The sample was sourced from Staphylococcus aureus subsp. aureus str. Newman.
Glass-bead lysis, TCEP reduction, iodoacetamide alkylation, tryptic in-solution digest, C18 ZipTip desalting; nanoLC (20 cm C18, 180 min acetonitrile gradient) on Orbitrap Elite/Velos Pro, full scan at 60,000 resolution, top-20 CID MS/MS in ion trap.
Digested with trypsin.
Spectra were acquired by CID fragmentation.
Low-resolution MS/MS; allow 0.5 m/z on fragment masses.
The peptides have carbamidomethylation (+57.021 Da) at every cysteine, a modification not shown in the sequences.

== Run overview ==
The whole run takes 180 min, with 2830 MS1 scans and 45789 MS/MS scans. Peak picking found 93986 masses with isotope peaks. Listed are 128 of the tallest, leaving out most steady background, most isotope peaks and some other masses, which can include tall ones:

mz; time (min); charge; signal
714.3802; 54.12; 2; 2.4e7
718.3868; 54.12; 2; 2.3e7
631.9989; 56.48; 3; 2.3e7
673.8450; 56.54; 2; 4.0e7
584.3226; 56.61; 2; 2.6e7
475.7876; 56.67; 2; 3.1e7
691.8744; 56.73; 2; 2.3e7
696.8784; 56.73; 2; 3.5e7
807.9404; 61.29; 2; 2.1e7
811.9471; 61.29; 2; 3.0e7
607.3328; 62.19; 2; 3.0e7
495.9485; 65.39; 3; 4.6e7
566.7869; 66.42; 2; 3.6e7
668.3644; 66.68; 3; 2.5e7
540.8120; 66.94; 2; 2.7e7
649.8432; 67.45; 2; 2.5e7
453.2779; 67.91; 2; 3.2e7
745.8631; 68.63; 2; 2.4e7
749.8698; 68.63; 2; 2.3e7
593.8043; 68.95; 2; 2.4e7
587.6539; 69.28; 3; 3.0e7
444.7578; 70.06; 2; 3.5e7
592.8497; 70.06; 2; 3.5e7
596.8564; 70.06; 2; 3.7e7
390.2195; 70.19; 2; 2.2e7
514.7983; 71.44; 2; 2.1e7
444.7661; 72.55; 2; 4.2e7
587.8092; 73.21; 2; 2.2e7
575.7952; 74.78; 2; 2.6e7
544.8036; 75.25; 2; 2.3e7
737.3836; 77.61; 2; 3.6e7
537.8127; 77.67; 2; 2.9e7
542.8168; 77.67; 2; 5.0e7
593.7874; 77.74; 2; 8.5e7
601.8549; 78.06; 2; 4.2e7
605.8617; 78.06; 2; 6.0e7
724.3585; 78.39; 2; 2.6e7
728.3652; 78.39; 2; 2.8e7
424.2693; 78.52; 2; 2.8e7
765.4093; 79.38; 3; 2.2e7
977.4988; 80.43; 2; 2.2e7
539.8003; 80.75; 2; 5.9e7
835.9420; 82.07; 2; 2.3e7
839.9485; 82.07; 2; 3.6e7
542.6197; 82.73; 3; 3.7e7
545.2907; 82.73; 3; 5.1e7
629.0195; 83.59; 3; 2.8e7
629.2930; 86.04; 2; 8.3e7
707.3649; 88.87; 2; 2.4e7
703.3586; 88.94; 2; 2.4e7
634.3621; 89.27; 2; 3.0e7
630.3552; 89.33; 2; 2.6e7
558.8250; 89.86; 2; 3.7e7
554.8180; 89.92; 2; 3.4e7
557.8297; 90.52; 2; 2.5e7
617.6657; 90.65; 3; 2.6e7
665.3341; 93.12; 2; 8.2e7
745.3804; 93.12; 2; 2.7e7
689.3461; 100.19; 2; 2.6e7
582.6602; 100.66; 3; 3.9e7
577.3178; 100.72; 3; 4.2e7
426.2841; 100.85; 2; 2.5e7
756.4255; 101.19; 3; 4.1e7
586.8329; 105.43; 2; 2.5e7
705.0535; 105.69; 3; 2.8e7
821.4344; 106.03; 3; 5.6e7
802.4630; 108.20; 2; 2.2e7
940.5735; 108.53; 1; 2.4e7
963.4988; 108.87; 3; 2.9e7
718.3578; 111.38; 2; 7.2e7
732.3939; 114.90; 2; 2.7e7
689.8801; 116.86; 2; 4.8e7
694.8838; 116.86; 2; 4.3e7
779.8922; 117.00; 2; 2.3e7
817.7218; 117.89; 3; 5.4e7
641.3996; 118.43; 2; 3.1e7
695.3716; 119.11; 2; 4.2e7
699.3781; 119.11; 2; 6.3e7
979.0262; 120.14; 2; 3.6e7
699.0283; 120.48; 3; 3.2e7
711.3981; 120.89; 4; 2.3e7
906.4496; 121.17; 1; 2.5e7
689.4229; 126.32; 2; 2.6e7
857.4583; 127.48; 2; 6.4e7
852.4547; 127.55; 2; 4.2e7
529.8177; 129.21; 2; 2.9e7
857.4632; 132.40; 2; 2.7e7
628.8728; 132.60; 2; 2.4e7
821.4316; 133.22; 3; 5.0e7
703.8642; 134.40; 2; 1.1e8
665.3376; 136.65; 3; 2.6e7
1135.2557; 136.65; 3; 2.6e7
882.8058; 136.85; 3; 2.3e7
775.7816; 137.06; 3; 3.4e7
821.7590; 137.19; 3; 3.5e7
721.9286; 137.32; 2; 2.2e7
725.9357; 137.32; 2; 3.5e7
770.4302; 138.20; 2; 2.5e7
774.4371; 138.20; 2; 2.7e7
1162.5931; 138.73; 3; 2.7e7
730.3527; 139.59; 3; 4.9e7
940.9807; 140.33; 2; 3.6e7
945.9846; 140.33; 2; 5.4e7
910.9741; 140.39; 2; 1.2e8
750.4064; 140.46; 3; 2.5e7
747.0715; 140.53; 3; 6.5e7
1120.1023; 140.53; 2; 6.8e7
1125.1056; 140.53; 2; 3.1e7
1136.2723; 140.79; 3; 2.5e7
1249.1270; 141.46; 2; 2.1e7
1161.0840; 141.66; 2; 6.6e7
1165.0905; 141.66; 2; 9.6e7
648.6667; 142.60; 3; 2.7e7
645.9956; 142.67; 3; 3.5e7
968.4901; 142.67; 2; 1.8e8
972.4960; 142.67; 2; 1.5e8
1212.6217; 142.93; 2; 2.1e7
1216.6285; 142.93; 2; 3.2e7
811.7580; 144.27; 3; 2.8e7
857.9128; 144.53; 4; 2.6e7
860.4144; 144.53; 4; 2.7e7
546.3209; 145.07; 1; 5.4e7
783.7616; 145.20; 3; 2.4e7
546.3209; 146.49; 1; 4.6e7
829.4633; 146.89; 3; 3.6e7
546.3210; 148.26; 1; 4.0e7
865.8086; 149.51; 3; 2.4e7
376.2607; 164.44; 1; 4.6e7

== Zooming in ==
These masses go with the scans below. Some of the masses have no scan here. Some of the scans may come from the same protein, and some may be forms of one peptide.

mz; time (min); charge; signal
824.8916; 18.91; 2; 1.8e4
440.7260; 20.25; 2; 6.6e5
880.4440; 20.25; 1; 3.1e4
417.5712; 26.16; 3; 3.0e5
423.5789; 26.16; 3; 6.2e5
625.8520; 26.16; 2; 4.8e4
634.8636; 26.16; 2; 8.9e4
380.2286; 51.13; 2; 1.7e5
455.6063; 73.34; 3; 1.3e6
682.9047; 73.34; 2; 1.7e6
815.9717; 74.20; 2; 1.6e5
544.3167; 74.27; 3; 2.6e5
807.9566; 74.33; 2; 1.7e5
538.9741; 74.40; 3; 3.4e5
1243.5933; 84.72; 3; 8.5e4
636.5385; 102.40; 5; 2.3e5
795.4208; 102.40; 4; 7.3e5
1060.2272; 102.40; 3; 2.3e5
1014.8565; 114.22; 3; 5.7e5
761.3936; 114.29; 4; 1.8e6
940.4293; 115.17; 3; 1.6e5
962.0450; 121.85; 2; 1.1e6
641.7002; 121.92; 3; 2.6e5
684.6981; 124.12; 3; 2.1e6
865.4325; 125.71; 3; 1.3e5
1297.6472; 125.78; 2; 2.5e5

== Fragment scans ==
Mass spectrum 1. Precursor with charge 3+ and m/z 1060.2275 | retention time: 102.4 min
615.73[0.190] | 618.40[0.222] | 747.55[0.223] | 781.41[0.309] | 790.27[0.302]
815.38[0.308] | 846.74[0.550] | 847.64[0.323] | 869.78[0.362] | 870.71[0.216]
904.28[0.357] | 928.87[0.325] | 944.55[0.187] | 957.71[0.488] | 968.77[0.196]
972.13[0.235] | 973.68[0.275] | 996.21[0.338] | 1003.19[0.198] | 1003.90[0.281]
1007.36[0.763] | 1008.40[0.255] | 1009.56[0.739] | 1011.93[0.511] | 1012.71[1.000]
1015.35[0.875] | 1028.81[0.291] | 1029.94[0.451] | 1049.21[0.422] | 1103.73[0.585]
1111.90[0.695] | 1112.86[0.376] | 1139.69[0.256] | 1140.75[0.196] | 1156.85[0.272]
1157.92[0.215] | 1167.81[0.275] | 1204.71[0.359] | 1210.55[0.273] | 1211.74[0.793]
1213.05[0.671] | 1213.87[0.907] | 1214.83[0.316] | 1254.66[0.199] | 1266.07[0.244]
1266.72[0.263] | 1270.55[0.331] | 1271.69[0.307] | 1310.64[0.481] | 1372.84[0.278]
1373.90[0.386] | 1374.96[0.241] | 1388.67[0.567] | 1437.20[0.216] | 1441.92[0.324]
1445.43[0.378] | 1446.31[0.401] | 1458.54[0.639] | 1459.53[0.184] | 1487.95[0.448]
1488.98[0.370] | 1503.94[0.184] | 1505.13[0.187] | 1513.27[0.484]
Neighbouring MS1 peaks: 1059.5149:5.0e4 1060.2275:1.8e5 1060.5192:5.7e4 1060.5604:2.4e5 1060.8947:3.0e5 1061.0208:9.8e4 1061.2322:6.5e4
What each peak is: 957.71 y8 | 1028.81 y9 +A | 1156.85 y10 +Q | 1372.84 y12 +TD | 1487.95 y13 +D | 869.78 y15++ +HL | 1007.36 y18++ +AGF | 1213.05 y22++ | 1270.55 y23++ +N | 1441.92 b13 | 790.27 b14++ +H | 846.74 b15++ +L | 904.28 b16++ +D | 1011.93 b18++ +TD | 1111.90 b20++ +QA | 1266.07 b23++ +PVL | 1388.67 b25++ +DE | 1139.69 y10-NH3 | 1254.66 y11-NH3 | 1503.94 b27-H2O++ | 1140.75 y10-NH3 13C | 1157.92 y10 13C | 1488.98 y13 13C
Best candidate: K(+8.01)QFNNNPTTIAGFHLDTDQAPVLDELK(+8.01)K(+8.01)
ID confidence: secure, 99%
From: Uncharacterized protein (NWMN_1746, A0A0H3KHB9)

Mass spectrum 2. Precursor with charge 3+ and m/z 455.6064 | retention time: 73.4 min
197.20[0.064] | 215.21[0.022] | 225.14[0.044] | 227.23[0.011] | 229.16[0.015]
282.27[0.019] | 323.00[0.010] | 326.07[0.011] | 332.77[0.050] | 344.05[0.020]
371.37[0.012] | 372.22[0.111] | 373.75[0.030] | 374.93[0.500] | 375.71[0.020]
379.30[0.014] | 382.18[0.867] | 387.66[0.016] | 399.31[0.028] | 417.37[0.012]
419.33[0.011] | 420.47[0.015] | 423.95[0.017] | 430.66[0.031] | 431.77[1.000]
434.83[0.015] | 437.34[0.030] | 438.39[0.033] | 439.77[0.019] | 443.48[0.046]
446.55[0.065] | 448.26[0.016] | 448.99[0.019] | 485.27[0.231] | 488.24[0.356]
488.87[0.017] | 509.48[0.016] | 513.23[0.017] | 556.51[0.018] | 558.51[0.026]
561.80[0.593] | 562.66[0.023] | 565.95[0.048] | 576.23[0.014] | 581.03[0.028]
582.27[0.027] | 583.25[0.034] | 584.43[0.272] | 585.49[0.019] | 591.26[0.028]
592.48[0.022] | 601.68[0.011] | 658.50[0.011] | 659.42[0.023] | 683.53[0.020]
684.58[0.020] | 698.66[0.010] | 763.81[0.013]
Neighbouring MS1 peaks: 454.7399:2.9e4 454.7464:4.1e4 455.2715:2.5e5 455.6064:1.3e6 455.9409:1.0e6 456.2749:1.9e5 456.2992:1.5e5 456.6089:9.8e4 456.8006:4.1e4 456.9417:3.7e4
What each peak is: 332.77 y6++ | 382.18 y7++ +V | 431.77 y8++ +V | 561.80 y10++ +FL | 374.93 y10+++ | 225.14 b2-H2O | 372.22 b3-H2O | 485.27 b4-H2O | 584.43 b5-H2O | 215.21 a2 | 488.24 y9++ or y4-H2O | 585.49 b5-H2O 13C
Best candidate: EIFLVVTGANK(+8.01)R(+10.01)
ID confidence: uncertain, 50%
Could also be: EIFIVVTGANK(+8.01)R(+10.01) (uncertain, 50%)
From: Uncharacterized protein (NWMN_1746, A0A0H3KHB9)

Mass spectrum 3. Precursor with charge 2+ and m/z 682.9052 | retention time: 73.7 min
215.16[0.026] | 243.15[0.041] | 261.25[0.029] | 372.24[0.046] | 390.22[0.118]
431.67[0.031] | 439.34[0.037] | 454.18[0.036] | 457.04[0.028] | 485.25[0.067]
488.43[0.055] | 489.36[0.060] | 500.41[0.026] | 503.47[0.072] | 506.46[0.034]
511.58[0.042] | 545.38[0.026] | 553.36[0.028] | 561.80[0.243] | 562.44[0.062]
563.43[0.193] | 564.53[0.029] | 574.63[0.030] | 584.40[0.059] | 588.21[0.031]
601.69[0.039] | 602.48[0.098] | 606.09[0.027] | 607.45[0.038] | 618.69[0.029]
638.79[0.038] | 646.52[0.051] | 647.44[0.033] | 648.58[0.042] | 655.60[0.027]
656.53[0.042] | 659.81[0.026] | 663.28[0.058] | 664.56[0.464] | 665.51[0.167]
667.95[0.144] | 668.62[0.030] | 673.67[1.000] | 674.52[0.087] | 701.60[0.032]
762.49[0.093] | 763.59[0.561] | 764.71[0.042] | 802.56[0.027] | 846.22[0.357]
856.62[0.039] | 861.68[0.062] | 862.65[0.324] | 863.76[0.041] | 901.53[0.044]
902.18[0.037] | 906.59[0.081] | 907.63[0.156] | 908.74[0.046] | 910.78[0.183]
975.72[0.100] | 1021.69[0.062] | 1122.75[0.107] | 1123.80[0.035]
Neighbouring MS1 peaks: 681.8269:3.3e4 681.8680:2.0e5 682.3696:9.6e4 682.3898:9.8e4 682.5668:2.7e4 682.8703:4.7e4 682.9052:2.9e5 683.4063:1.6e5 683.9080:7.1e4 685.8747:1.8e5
What each peak is: 506.46 y4 | 563.43 y5 +G | 664.56 y6 +T | 763.59 y7 +V | 862.65 y8 +V | 975.72 y9 +L | 1122.75 y10 +F | 561.80 y10++ | 243.15 b2 +EI | 390.22 b3 +F | 503.47 b4 +L | 602.48 b5 +V | 701.60 b6 +V | 802.56 b7 +T | 489.36 y4-NH3 | 545.38 y5-H2O | 646.52 y6-H2O | 372.24 b3-H2O | 584.40 b5-H2O | 215.16 a2 | 673.67 precursor-H2O++ | 564.53 y5 13C | 665.51 y6 13C | 764.71 y7 13C | 863.76 y8 13C | 1123.80 y10 13C
Best candidate: EIFLVVTGANK(+8.01)R(+10.01)
ID confidence: uncertain, 50%
Could also be: EIFIVVTGANK(+8.01)R(+10.01) (uncertain, 50%)
From: Uncharacterized protein (NWMN_1746, A0A0H3KHB9)

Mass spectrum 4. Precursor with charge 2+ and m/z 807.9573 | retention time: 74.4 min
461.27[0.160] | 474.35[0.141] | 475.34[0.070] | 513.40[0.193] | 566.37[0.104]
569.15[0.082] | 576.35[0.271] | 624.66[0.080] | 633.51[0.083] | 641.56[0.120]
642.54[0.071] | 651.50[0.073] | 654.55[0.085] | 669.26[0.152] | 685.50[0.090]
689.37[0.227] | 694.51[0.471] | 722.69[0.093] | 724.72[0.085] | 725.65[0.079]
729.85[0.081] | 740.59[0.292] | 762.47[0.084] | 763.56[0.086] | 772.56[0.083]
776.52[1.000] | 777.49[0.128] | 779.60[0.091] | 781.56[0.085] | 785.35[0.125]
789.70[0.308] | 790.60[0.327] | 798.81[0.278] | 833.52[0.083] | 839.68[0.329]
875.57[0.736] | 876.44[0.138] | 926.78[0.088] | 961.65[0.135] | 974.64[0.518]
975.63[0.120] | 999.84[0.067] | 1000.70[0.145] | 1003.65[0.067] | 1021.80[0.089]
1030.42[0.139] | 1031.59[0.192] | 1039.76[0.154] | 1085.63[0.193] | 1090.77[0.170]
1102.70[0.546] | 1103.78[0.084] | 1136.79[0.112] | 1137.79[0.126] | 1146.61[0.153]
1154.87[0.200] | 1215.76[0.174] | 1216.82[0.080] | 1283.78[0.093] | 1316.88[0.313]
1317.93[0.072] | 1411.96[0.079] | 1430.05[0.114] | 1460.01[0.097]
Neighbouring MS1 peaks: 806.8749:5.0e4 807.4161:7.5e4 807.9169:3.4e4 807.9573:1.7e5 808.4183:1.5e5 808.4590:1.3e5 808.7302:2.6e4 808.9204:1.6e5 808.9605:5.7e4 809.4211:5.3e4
What each peak is: 461.27 y4 | 576.35 y5 +D | 689.37 y6 +I | 776.52 y7 +S | 875.57 y8 +V | 974.64 y9 +V | 1102.70 y10 +Q | 1215.76 y11 +L | 1316.88 y12 +T | 1430.05 y13 +L | 779.60 y14++ +K | 513.40 b5 | 641.56 b6 +Q | 740.59 b7 +V | 839.68 b8 +V | 926.78 b9 +S | 1039.76 b10 +I | 1154.87 b11 +D | 1283.78 b12 +E | 1085.63 y10-NH3 | 1021.80 b10-H2O | 1136.79 b11-H2O | 1137.79 b11-NH3 | 777.49 y7 13C | 876.44 y8 13C | 975.63 y9 13C | 1103.78 y10 13C | 1216.82 y11 13C | 1317.93 y12 13C
Best candidate: GKLTLQVVSIDEQGK
ID confidence: secure, 99%
From: Uncharacterized protein (NWMN_1746, A0A0H3KHB9)

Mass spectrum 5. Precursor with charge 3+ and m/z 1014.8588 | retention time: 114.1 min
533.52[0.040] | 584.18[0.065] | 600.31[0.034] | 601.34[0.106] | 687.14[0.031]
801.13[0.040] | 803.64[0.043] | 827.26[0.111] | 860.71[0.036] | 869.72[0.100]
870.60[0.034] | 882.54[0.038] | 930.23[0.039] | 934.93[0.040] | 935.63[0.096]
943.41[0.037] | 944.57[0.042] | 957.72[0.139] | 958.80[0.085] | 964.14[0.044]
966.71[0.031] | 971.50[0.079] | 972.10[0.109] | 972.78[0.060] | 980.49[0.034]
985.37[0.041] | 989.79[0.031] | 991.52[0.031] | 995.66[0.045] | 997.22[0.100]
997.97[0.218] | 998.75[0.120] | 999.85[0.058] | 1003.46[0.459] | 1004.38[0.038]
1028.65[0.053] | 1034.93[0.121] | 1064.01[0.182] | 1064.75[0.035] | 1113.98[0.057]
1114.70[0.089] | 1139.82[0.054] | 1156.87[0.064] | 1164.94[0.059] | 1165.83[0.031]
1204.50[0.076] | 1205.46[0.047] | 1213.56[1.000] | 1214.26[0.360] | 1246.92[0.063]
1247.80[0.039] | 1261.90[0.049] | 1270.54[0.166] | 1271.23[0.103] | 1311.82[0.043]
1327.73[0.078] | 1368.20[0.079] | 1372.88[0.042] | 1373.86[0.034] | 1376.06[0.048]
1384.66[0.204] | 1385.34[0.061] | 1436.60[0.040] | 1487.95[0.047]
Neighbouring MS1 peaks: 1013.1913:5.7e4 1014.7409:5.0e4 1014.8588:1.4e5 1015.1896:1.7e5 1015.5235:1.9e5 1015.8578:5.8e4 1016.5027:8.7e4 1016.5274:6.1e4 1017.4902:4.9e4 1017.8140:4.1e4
Compared with scan 1, the neutral mass is about 136.11 Da lighter. Shared peaks include scan 1's y8, y9, y10, y12, y13, y15++ and y23++.
What each peak is: 533.52 y4 | 957.72 y8 | 1028.65 y9 +A | 1156.87 y10 +Q | 1372.88 y12 +TD | 1487.95 y13 +D | 801.13 y14++ +L | 869.72 y15++ +H | 1064.01 y19++ | 1164.94 y21++ +TT | 1213.56 y22++ +P | 1270.54 y23++ +N | 1384.66 y25++ +NN | 600.31 b5-H2O | 601.34 b5-NH3 | 827.26 b15-H2O++ | 1034.93 b19-H2O++ or b19-NH3++ | 958.80 y8 13C | 1373.86 y12 13C
Best candidate: QFNNNPTTIAGFHLDTDQAPVLDELK(+8.01)K(+8.01)
ID confidence: secure, 99%
From: Uncharacterized protein (NWMN_1746, A0A0H3KHB9)

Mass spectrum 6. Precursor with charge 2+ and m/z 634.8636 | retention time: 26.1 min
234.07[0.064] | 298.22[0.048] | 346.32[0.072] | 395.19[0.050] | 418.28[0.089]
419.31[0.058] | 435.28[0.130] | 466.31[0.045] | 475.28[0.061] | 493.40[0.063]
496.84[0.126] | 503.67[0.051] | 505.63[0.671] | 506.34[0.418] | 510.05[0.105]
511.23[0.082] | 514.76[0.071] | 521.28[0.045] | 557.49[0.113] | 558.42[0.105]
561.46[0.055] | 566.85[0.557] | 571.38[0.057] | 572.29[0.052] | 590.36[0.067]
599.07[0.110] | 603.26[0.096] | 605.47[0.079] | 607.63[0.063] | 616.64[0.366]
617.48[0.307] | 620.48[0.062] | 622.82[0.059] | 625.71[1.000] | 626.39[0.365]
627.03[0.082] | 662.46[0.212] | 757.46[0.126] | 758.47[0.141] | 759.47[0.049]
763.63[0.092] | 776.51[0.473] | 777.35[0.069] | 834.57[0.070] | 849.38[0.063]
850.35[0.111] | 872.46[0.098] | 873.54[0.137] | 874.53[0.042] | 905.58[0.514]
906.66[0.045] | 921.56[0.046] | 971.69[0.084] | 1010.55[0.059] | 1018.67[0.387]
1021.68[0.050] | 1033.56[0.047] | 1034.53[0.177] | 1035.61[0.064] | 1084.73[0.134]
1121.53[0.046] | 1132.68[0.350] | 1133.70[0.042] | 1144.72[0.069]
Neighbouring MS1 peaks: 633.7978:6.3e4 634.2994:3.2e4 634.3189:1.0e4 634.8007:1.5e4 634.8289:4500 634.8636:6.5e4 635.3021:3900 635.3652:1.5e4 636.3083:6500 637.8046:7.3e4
What each peak is: 298.22 y2 +IR(+10.01) | 435.28 y3 +H | 506.34 y4 +A | 605.47 y5 +V | 662.46 y6 +G | 776.51 y7 +N | 905.58 y8 +E | 1018.67 y9 +I | 510.05 y9++ | 1132.68 y10 +N | 566.85 y10++ | 493.40 b4 | 834.57 b8 | 971.69 b9 +H | 1084.73 b10 +I | 418.28 y3-NH3 | 758.47 y7-H2O | 234.07 b2-NH3 | 346.32 b3-H2O | 475.28 b4-H2O | 590.36 b5-NH3 | 625.71 precursor-H2O++ | 777.35 y7 13C | 906.66 y8 13C | 1133.70 y10 13C
Best candidate: K(+8.01)NIENGVAHIR(+10.01)
ID confidence: secure, 99%
From: Small ribosomal subunit protein uS11 (rpsK, A6QJ67)

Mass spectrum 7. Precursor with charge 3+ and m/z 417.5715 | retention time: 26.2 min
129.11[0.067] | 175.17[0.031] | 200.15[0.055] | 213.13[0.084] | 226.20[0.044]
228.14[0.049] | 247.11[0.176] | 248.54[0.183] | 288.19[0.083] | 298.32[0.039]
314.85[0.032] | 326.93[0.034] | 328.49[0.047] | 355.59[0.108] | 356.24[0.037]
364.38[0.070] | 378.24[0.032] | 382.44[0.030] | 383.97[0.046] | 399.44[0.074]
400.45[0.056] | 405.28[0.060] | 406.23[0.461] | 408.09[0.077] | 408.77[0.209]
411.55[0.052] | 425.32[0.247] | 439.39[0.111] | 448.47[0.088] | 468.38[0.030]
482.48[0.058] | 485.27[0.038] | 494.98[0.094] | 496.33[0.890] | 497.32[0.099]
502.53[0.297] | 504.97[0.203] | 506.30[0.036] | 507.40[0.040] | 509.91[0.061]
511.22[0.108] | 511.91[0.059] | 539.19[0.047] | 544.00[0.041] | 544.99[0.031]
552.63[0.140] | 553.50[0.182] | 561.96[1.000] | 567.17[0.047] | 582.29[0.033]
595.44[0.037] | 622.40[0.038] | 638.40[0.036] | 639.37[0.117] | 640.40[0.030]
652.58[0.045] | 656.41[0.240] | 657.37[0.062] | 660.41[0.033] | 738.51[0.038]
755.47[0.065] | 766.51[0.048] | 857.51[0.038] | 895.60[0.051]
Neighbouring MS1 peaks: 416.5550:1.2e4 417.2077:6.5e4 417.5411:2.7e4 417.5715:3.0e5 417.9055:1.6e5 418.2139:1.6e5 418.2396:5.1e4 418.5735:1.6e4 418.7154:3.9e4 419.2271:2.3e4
What each peak is: 175.17 y1 +R | 288.19 y2 +I | 425.32 y3 +H | 213.13 y3++ | 496.33 y4 +A | 248.54 y4++ | 595.44 y5 +V | 298.32 y5++ | 326.93 y6++ +G | 766.51 y7 +N | 383.97 y7++ | 895.60 y8 +E | 448.47 y8++ | 504.97 y9++ +I | 561.96 y10++ +N | 356.24 b3 +KNI | 485.27 b4 +E | 656.41 b6 +NG | 755.47 b7 +V | 378.24 b7++ | 482.48 b9++ +AH | 439.39 y8-H2O++ | 226.20 b2-NH3 | 639.37 b6-NH3 | 497.32 y4 13C | 640.40 b6-NH3 13C | 657.37 b6 13C
Best candidate: KNIENGVAHIR
ID confidence: secure, 99%
From: Small ribosomal subunit protein uS11 (rpsK, A6QJ67)

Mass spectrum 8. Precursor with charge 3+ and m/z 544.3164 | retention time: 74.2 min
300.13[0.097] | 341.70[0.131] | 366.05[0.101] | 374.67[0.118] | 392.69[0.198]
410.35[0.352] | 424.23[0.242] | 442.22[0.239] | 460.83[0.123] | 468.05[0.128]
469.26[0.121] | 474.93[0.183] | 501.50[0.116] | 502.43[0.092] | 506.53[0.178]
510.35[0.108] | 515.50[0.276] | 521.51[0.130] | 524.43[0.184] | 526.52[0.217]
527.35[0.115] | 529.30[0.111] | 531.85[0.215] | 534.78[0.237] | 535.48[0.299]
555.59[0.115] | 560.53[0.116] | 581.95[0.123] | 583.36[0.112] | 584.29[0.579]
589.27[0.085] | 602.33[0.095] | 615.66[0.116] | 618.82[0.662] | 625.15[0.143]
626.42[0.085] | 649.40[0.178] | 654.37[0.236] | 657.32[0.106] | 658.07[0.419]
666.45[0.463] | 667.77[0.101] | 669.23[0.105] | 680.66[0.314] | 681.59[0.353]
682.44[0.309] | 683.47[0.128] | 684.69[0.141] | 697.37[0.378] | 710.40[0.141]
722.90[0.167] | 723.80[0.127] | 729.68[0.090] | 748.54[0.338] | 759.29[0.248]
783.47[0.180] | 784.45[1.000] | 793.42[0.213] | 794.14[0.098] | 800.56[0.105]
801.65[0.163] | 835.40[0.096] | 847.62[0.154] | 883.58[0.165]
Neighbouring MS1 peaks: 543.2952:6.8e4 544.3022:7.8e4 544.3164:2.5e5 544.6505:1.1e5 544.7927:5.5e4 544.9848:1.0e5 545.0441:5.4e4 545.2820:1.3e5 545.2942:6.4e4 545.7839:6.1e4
What each peak is: 584.29 y5 | 697.37 y6 +I | 784.45 y7 +S | 392.69 y7++ | 883.58 y8 +V | 442.22 y8++ | 521.51 b5 | 649.40 b6 +Q | 748.54 b7 +V | 847.62 b8 +V | 424.23 b8++ | 468.05 b9++ +S | 524.43 b10++ +I | 581.95 b11++ +D | 710.40 b13++ or y13-H2O++
Best candidate: GK(+8.01)LTLQVVSIDEQGK(+8.01)
ID confidence: secure, 99%
From: Uncharacterized protein (NWMN_1746, A0A0H3KHB9)

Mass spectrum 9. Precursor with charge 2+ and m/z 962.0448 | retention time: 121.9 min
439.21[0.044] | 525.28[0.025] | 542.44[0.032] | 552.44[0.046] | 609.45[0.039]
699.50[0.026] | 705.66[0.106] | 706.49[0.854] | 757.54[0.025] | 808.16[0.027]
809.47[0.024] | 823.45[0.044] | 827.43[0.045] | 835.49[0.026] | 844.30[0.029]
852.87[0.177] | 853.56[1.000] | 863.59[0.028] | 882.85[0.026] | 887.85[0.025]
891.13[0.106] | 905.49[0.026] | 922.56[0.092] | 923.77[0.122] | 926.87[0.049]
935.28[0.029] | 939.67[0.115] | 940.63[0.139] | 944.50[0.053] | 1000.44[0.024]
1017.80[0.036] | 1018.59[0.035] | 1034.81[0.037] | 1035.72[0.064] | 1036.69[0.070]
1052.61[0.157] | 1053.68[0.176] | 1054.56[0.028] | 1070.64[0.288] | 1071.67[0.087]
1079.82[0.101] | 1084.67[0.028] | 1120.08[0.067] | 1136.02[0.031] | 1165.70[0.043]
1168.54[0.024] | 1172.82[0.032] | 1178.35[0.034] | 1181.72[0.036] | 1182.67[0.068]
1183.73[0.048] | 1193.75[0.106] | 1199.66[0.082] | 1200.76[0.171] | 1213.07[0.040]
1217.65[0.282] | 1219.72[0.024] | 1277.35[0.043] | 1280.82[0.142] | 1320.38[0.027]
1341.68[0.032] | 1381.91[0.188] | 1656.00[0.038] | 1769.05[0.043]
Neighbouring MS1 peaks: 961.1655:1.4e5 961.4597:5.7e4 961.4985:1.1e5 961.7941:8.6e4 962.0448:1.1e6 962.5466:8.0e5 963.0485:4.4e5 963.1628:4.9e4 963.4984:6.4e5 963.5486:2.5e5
What each peak is: 609.45 y5 | 706.49 y6 +P | 853.56 y7 +F | 1079.82 y9 +LI | 1193.75 y10 +N | 1280.82 y11 +S | 1381.91 y12 +T | 542.44 b5 | 1070.64 b10 | 1217.65 b11 +F | 1656.00 b15 | 1769.05 b16 +L | 835.49 y7-H2O | 525.28 b5-NH3 | 827.43 b8-NH3 | 939.67 b9-H2O | 940.63 b9-NH3 | 1052.61 b10-H2O | 1053.68 b10-NH3 | 1199.66 b11-H2O | 1200.76 b11-NH3 | 1054.56 b10-NH3 13C | 1071.67 b10 13C
Best candidate: SLNNLTSNLIFPNQVLK(+8.01)
ID confidence: secure, 99%
From: N-acetylmuramoyl-L-alanine amidase sle1 (sle1, P0C1U7)

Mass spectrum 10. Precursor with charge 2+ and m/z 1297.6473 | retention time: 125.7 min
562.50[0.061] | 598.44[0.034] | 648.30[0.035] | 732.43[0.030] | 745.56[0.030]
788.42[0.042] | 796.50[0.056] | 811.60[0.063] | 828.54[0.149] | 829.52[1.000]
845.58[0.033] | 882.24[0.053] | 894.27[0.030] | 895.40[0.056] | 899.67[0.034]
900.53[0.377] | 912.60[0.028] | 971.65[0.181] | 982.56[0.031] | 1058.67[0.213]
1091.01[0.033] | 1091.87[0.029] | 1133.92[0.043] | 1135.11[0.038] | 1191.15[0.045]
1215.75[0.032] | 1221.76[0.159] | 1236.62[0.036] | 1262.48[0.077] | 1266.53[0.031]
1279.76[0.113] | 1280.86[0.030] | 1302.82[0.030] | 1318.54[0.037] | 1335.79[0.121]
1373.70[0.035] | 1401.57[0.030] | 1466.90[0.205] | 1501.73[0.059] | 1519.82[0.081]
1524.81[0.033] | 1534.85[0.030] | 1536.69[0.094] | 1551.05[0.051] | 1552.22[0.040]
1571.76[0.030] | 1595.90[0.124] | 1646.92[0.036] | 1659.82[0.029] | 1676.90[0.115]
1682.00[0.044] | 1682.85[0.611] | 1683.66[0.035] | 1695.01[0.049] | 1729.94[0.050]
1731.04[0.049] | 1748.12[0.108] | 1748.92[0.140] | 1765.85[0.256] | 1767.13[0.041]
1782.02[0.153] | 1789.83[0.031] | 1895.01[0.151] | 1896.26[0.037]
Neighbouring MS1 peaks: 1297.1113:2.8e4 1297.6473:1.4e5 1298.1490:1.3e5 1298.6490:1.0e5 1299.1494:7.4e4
What each peak is: 562.50 y4 | 732.43 y6 +GI | 829.52 y7 +P | 900.53 y8 +A | 971.65 y9 +A | 1058.67 y10 +S | 1221.76 y11 +Y | 1335.79 y12 +N | 1466.90 y13 +M | 1595.90 y14 +E | 1682.85 y15 +S | 1782.02 y16 +V | 1895.01 y17 +L | 1191.15 y22++ | 912.60 b9 | 1373.70 b13 | 1536.69 b14 +Y | 1765.85 b17 +SAA | 811.60 y7-H2O | 796.50 b8-NH3 | 895.40 b9-NH3 | 982.56 b10-NH3 | 1519.82 b14-NH3 | 1676.90 b16-H2O | 1748.92 b17-NH3 | 1683.66 y15 13C
Best candidate: VNNDGSILVSEMNYSAAPGILTYR(+10.01)
ID confidence: secure, 99%
From: N-acetylmuramoyl-L-alanine amidase sle1 (sle1, P0C1U7)

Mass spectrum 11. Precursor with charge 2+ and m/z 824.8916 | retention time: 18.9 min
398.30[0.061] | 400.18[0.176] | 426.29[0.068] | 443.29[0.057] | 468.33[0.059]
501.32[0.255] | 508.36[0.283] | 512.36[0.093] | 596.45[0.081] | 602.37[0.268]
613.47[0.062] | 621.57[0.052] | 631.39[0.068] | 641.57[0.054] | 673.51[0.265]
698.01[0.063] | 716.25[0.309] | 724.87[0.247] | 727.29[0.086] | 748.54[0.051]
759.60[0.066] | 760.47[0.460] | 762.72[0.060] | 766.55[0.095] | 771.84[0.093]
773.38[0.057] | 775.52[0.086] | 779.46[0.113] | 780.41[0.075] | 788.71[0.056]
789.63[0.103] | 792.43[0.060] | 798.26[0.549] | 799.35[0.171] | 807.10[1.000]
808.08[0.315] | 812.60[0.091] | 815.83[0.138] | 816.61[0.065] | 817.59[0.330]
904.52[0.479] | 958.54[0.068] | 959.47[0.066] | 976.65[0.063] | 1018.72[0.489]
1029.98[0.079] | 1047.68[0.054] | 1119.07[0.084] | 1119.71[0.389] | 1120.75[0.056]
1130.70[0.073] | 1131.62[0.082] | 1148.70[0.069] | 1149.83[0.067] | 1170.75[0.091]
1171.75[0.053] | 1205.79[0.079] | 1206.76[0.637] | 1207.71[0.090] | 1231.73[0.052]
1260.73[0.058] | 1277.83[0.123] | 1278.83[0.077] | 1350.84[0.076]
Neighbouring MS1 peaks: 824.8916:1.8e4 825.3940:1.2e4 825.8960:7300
What each peak is: 400.18 y3 +TNR(+10.01) | 501.32 y4 +T | 602.37 y5 +T | 673.51 y6 +A | 760.47 y7 +S | 817.59 y8 +G | 904.52 y9 +S | 1018.72 y10 +N | 1119.71 y11 +T | 1206.76 y12 +S | 1277.83 y13 +A | 724.87 y15++ +GN | 775.52 y16++ +T | 443.29 b5 | 631.39 b7 +ST | 976.65 b11 | 1047.68 b12 +A | 1148.70 b13 +T | 1350.84 b15 +TT | 1260.73 y13-NH3 | 766.55 y16-H2O++ | 426.29 b5-NH3 | 512.36 b6-H2O | 613.47 b7-H2O | 727.29 b8-H2O | 958.54 b11-H2O | 1130.70 b13-H2O | 1131.62 b13-NH3 | 1231.73 b14-H2O | 815.83 precursor-H2O++ | 1207.71 y12 13C | 1278.83 y13 13C
Best candidate: VTGNASTNSGSATTTNR(+10.01)
ID confidence: secure, 99%
From: N-acetylmuramoyl-L-alanine amidase sle1 (sle1, P0C1U7)

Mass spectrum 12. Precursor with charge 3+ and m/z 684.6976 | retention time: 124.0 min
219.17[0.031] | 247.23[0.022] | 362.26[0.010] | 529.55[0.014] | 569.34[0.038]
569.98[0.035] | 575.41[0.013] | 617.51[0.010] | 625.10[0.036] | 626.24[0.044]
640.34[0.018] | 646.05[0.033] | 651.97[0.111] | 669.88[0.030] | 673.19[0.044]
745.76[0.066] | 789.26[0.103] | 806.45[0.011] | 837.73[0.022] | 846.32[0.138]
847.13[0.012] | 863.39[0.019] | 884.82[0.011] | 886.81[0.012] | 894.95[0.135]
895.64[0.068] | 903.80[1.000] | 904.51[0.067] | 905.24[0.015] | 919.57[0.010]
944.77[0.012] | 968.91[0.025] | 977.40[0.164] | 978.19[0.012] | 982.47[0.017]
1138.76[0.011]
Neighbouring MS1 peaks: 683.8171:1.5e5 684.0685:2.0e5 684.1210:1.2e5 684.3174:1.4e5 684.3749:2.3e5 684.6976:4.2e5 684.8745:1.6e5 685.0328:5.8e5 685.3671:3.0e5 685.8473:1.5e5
What each peak is: 745.76 y13++ | 789.26 y14++ +S | 846.32 y15++ +N | 903.80 y16++ +D | 977.40 y17++ +F | 651.97 y17+++ | 247.23 b2 +VF | 219.17 a2 | 894.95 y16-H2O++ or y16-NH3++
Best candidate: VFDNSQLVAEYAADIIRK
ID confidence: probable, 90%
From: Uncharacterized protein (NWMN_1746, A0A0H3KHB9)

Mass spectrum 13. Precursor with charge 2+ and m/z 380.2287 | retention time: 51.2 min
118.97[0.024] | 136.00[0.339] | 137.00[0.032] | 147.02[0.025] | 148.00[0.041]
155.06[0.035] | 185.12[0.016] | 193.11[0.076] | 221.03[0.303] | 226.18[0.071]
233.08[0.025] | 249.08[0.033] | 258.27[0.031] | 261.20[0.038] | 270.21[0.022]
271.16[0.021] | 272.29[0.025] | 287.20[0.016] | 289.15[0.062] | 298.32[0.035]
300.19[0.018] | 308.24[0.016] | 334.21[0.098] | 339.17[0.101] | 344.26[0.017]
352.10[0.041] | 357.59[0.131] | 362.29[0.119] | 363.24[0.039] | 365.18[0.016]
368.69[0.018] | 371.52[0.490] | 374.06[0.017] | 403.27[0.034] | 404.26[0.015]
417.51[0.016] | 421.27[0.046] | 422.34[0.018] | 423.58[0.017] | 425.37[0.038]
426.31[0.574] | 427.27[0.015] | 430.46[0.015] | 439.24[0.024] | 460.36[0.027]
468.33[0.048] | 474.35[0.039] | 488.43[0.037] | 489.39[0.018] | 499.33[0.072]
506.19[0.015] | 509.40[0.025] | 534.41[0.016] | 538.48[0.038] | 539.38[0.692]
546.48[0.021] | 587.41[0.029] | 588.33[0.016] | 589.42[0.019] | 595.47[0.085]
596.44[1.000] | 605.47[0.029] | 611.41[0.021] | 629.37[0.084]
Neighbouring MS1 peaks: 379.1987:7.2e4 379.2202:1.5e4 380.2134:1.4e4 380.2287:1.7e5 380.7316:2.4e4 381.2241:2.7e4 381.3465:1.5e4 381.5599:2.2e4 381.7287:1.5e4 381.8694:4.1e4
What each peak is: 155.06 y1 +K(+8.01) | 226.18 y2 +A | 339.17 y3 +I | 426.31 y4 +S | 539.38 y5 +I | 270.21 y5++ | 596.44 y6 +G | 221.03 b2 +YG | 334.21 b3 +I | 421.27 b4 +S | 605.47 b6 +IA | 403.27 b4-H2O | 587.41 b6-H2O | 193.11 a2 | 371.52 precursor-H2O++ | 422.34 b4 13C | 427.27 y4 13C
Best candidate: YGISIAK(+8.01)
ID confidence: secure, 99%
From: N-acetylmuramoyl-L-alanine amidase sle1 (sle1, P0C1U7)

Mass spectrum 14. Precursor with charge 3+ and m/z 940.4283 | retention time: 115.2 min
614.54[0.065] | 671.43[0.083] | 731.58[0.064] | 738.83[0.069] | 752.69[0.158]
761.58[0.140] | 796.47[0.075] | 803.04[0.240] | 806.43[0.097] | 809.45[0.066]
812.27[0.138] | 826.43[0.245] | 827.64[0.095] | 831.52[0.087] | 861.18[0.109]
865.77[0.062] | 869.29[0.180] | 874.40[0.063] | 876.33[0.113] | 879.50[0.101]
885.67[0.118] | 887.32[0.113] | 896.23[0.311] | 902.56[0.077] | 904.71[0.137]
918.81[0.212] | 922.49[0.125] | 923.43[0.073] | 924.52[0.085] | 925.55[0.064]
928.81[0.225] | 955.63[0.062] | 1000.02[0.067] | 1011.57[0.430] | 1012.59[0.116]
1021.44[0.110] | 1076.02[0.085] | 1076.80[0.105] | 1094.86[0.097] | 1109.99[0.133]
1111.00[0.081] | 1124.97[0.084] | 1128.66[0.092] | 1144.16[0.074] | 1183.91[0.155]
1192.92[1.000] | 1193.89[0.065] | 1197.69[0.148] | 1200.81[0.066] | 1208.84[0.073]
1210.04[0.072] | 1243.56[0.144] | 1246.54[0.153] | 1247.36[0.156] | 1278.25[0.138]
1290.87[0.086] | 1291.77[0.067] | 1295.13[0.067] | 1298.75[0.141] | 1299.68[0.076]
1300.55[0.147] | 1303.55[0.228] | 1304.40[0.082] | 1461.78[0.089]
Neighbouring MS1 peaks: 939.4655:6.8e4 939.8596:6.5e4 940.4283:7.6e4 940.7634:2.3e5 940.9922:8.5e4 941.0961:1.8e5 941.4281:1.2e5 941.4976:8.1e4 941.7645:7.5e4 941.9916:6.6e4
What each peak is: 826.43 y6 | 1011.57 y8 +GQ | 1197.69 y9 +W | 1298.75 y10 +T | 1461.78 y11 +Y | 731.58 y11++ | 1021.44 y16++ | 1094.86 y17++ +F | 1144.16 y18++ +V | 1192.92 y19++ +P | 1243.56 y20++ +T | 1300.55 y21++ +N | 812.27 b14++ | 1278.25 b21++ | 803.04 b14-H2O++ | 896.23 b15-H2O++ | 924.52 b16-H2O++ | 1200.81 b20-H2O++ | 761.58 b13++ or b7-H2O | 1012.59 y8 13C | 1299.68 y10 13C
Best candidate: GYNTPVFSHQNLYTWGQCTYHVF
ID confidence: secure, 99%
From: N-acetylmuramoyl-L-alanine amidase sle1 (sle1, P0C1U7)

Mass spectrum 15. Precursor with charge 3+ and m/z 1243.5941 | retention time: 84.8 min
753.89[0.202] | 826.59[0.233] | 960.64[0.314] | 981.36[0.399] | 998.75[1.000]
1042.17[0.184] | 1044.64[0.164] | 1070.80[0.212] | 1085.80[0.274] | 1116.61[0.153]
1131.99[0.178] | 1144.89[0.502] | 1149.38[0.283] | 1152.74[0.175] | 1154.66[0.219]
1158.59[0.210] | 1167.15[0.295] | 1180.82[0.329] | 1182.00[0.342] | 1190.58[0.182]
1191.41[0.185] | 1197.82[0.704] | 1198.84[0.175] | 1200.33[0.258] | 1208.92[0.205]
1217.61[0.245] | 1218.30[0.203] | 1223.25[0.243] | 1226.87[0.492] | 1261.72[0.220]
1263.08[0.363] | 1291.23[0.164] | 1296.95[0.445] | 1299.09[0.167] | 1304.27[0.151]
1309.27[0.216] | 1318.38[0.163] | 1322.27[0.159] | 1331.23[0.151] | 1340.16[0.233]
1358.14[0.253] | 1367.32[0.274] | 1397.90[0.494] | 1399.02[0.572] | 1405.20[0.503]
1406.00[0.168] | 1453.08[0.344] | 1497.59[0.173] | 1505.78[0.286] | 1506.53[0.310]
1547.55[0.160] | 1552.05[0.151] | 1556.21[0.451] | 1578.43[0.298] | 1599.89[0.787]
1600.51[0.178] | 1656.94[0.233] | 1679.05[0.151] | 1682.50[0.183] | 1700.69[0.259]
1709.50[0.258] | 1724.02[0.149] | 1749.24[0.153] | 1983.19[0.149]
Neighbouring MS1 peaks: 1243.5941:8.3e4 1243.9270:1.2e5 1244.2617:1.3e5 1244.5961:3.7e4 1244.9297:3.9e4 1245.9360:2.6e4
What each peak is: 826.59 y8 | 998.75 y10 +GD | 1197.82 y12 +QA | 1296.95 y13 +V | 1397.90 y14 +T | 1724.02 y16 +YY | 1556.21 y31++ | 1182.00 y36+++ | 1261.72 b13 | 1180.82 y12-NH3 | 1198.84 y12 13C
Best candidate: VSGSSNSTSNSSR(+10.01)PSTNSGGGSYYTVQAGDSLSLIASK(+8.01)
ID confidence: probable, 90%
From: N-acetylmuramoyl-L-alanine amidase sle1 (sle1, P0C1U7)

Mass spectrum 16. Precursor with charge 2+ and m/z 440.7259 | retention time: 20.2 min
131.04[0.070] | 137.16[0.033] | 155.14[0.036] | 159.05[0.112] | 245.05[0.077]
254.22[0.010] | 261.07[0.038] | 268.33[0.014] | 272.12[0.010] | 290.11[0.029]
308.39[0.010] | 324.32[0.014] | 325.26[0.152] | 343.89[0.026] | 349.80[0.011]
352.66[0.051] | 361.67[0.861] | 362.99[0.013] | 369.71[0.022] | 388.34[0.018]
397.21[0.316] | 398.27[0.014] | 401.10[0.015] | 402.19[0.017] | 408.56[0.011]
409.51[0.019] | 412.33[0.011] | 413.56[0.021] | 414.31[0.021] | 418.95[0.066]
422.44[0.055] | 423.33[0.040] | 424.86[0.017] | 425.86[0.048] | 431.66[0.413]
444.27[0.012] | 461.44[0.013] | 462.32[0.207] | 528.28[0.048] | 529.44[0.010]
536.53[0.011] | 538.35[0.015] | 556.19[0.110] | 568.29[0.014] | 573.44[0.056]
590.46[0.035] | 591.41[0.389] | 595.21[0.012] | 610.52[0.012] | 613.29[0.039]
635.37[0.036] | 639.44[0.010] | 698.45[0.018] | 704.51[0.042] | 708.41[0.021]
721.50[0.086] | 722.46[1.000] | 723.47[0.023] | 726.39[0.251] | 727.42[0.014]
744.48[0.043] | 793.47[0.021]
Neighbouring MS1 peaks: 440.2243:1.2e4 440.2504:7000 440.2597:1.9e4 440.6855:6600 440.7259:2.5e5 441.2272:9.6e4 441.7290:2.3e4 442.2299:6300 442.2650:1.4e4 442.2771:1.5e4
What each peak is: 155.14 y1 +K(+8.01) | 325.26 y3 +GL | 462.32 y4 +H | 591.41 y5 +E | 722.46 y6 +M | 361.67 y6++ | 793.47 y7 +A | 397.21 y7++ | 159.05 b2 +SA | 290.11 b3 +M | 556.19 b5 +EH | 613.29 b6 +G | 726.39 b7 +L | 137.16 y1-H2O | 573.44 y5-H2O | 708.41 b7-H2O | 131.04 a2 | 528.28 a5 | 431.66 precursor-H2O++ | 723.47 y6 13C | 727.42 b7 13C
Best candidate: SAMEHGLK(+8.01)
ID confidence: secure, 99%
From: Small ribosomal subunit protein uS11 (rpsK, A6QJ67)

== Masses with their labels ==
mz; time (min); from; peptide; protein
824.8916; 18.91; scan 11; VTGNASTNSGSATTTNR(+10.01); sle1
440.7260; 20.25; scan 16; SAMEHGLK(+8.01); rpsK
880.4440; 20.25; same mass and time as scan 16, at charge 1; SAMEHGLK(+8.01); rpsK
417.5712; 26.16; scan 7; KNIENGVAHIR; rpsK
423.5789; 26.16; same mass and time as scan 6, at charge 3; K(+8.01)NIENGVAHIR(+10.01); rpsK
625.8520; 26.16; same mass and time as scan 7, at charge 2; KNIENGVAHIR; rpsK
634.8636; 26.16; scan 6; K(+8.01)NIENGVAHIR(+10.01); rpsK
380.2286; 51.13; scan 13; YGISIAK(+8.01); sle1
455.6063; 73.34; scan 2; EIFLVVTGANK(+8.01)R(+10.01) (I or L uncertain); Uncharacterized protein (A0A0H3KHB9)
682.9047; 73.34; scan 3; EIFLVVTGANK(+8.01)R(+10.01) (I or L uncertain); Uncharacterized protein (A0A0H3KHB9)
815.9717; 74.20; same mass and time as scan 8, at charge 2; GK(+8.01)LTLQVVSIDEQGK(+8.01); Uncharacterized protein (A0A0H3KHB9)
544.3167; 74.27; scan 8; GK(+8.01)LTLQVVSIDEQGK(+8.01); Uncharacterized protein (A0A0H3KHB9)
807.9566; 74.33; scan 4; GKLTLQVVSIDEQGK; Uncharacterized protein (A0A0H3KHB9)
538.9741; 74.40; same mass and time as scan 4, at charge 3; GKLTLQVVSIDEQGK; Uncharacterized protein (A0A0H3KHB9)
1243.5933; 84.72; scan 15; VSGSSNSTSNSSR(+10.01)PSTNSGGGSYYTVQAGDSLSLIASK(+8.01); sle1
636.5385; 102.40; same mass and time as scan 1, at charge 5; K(+8.01)QFNNNPTTIAGFHLDTDQAPVLDELK(+8.01)K(+8.01); Uncharacterized protein (A0A0H3KHB9)
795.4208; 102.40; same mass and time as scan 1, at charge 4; K(+8.01)QFNNNPTTIAGFHLDTDQAPVLDELK(+8.01)K(+8.01); Uncharacterized protein (A0A0H3KHB9)
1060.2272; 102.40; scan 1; K(+8.01)QFNNNPTTIAGFHLDTDQAPVLDELK(+8.01)K(+8.01); Uncharacterized protein (A0A0H3KHB9)
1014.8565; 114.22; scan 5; QFNNNPTTIAGFHLDTDQAPVLDELK(+8.01)K(+8.01); Uncharacterized protein (A0A0H3KHB9)
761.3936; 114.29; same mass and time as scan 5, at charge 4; QFNNNPTTIAGFHLDTDQAPVLDELK(+8.01)K(+8.01); Uncharacterized protein (A0A0H3KHB9)
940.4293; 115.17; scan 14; GYNTPVFSHQNLYTWGQCTYHVF; sle1
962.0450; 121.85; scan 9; SLNNLTSNLIFPNQVLK(+8.01); sle1
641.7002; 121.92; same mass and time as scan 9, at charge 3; SLNNLTSNLIFPNQVLK(+8.01); sle1
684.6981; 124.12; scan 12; VFDNSQLVAEYAADIIRK; Uncharacterized protein (A0A0H3KHB9)
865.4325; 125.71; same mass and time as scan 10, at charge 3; VNNDGSILVSEMNYSAAPGILTYR(+10.01); sle1
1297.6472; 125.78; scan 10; VNNDGSILVSEMNYSAAPGILTYR(+10.01); sle1

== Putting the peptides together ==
- Scans 1, 2, 3, 4, 5, 8 and 12: 5 peptides of Uncharacterized protein (NWMN_1746, A0A0H3KHB9). These scans cover residues 7-51, 109-123 and 137-148 of its 199 residues.
- Scans 6, 7 and 16: 2 peptides of Small ribosomal subunit protein uS11 (rpsK, A6QJ67). These scans cover residues 14-24 and 73-80 of its 129 residues.
- Scans 9, 10, 11, 13, 14 and 15: 6 peptides of N-acetylmuramoyl-L-alanine amidase sle1 (sle1, P0C1U7). These scans cover residues 44-50, 53-107, 201-240 and 297-320 of its 334 residues.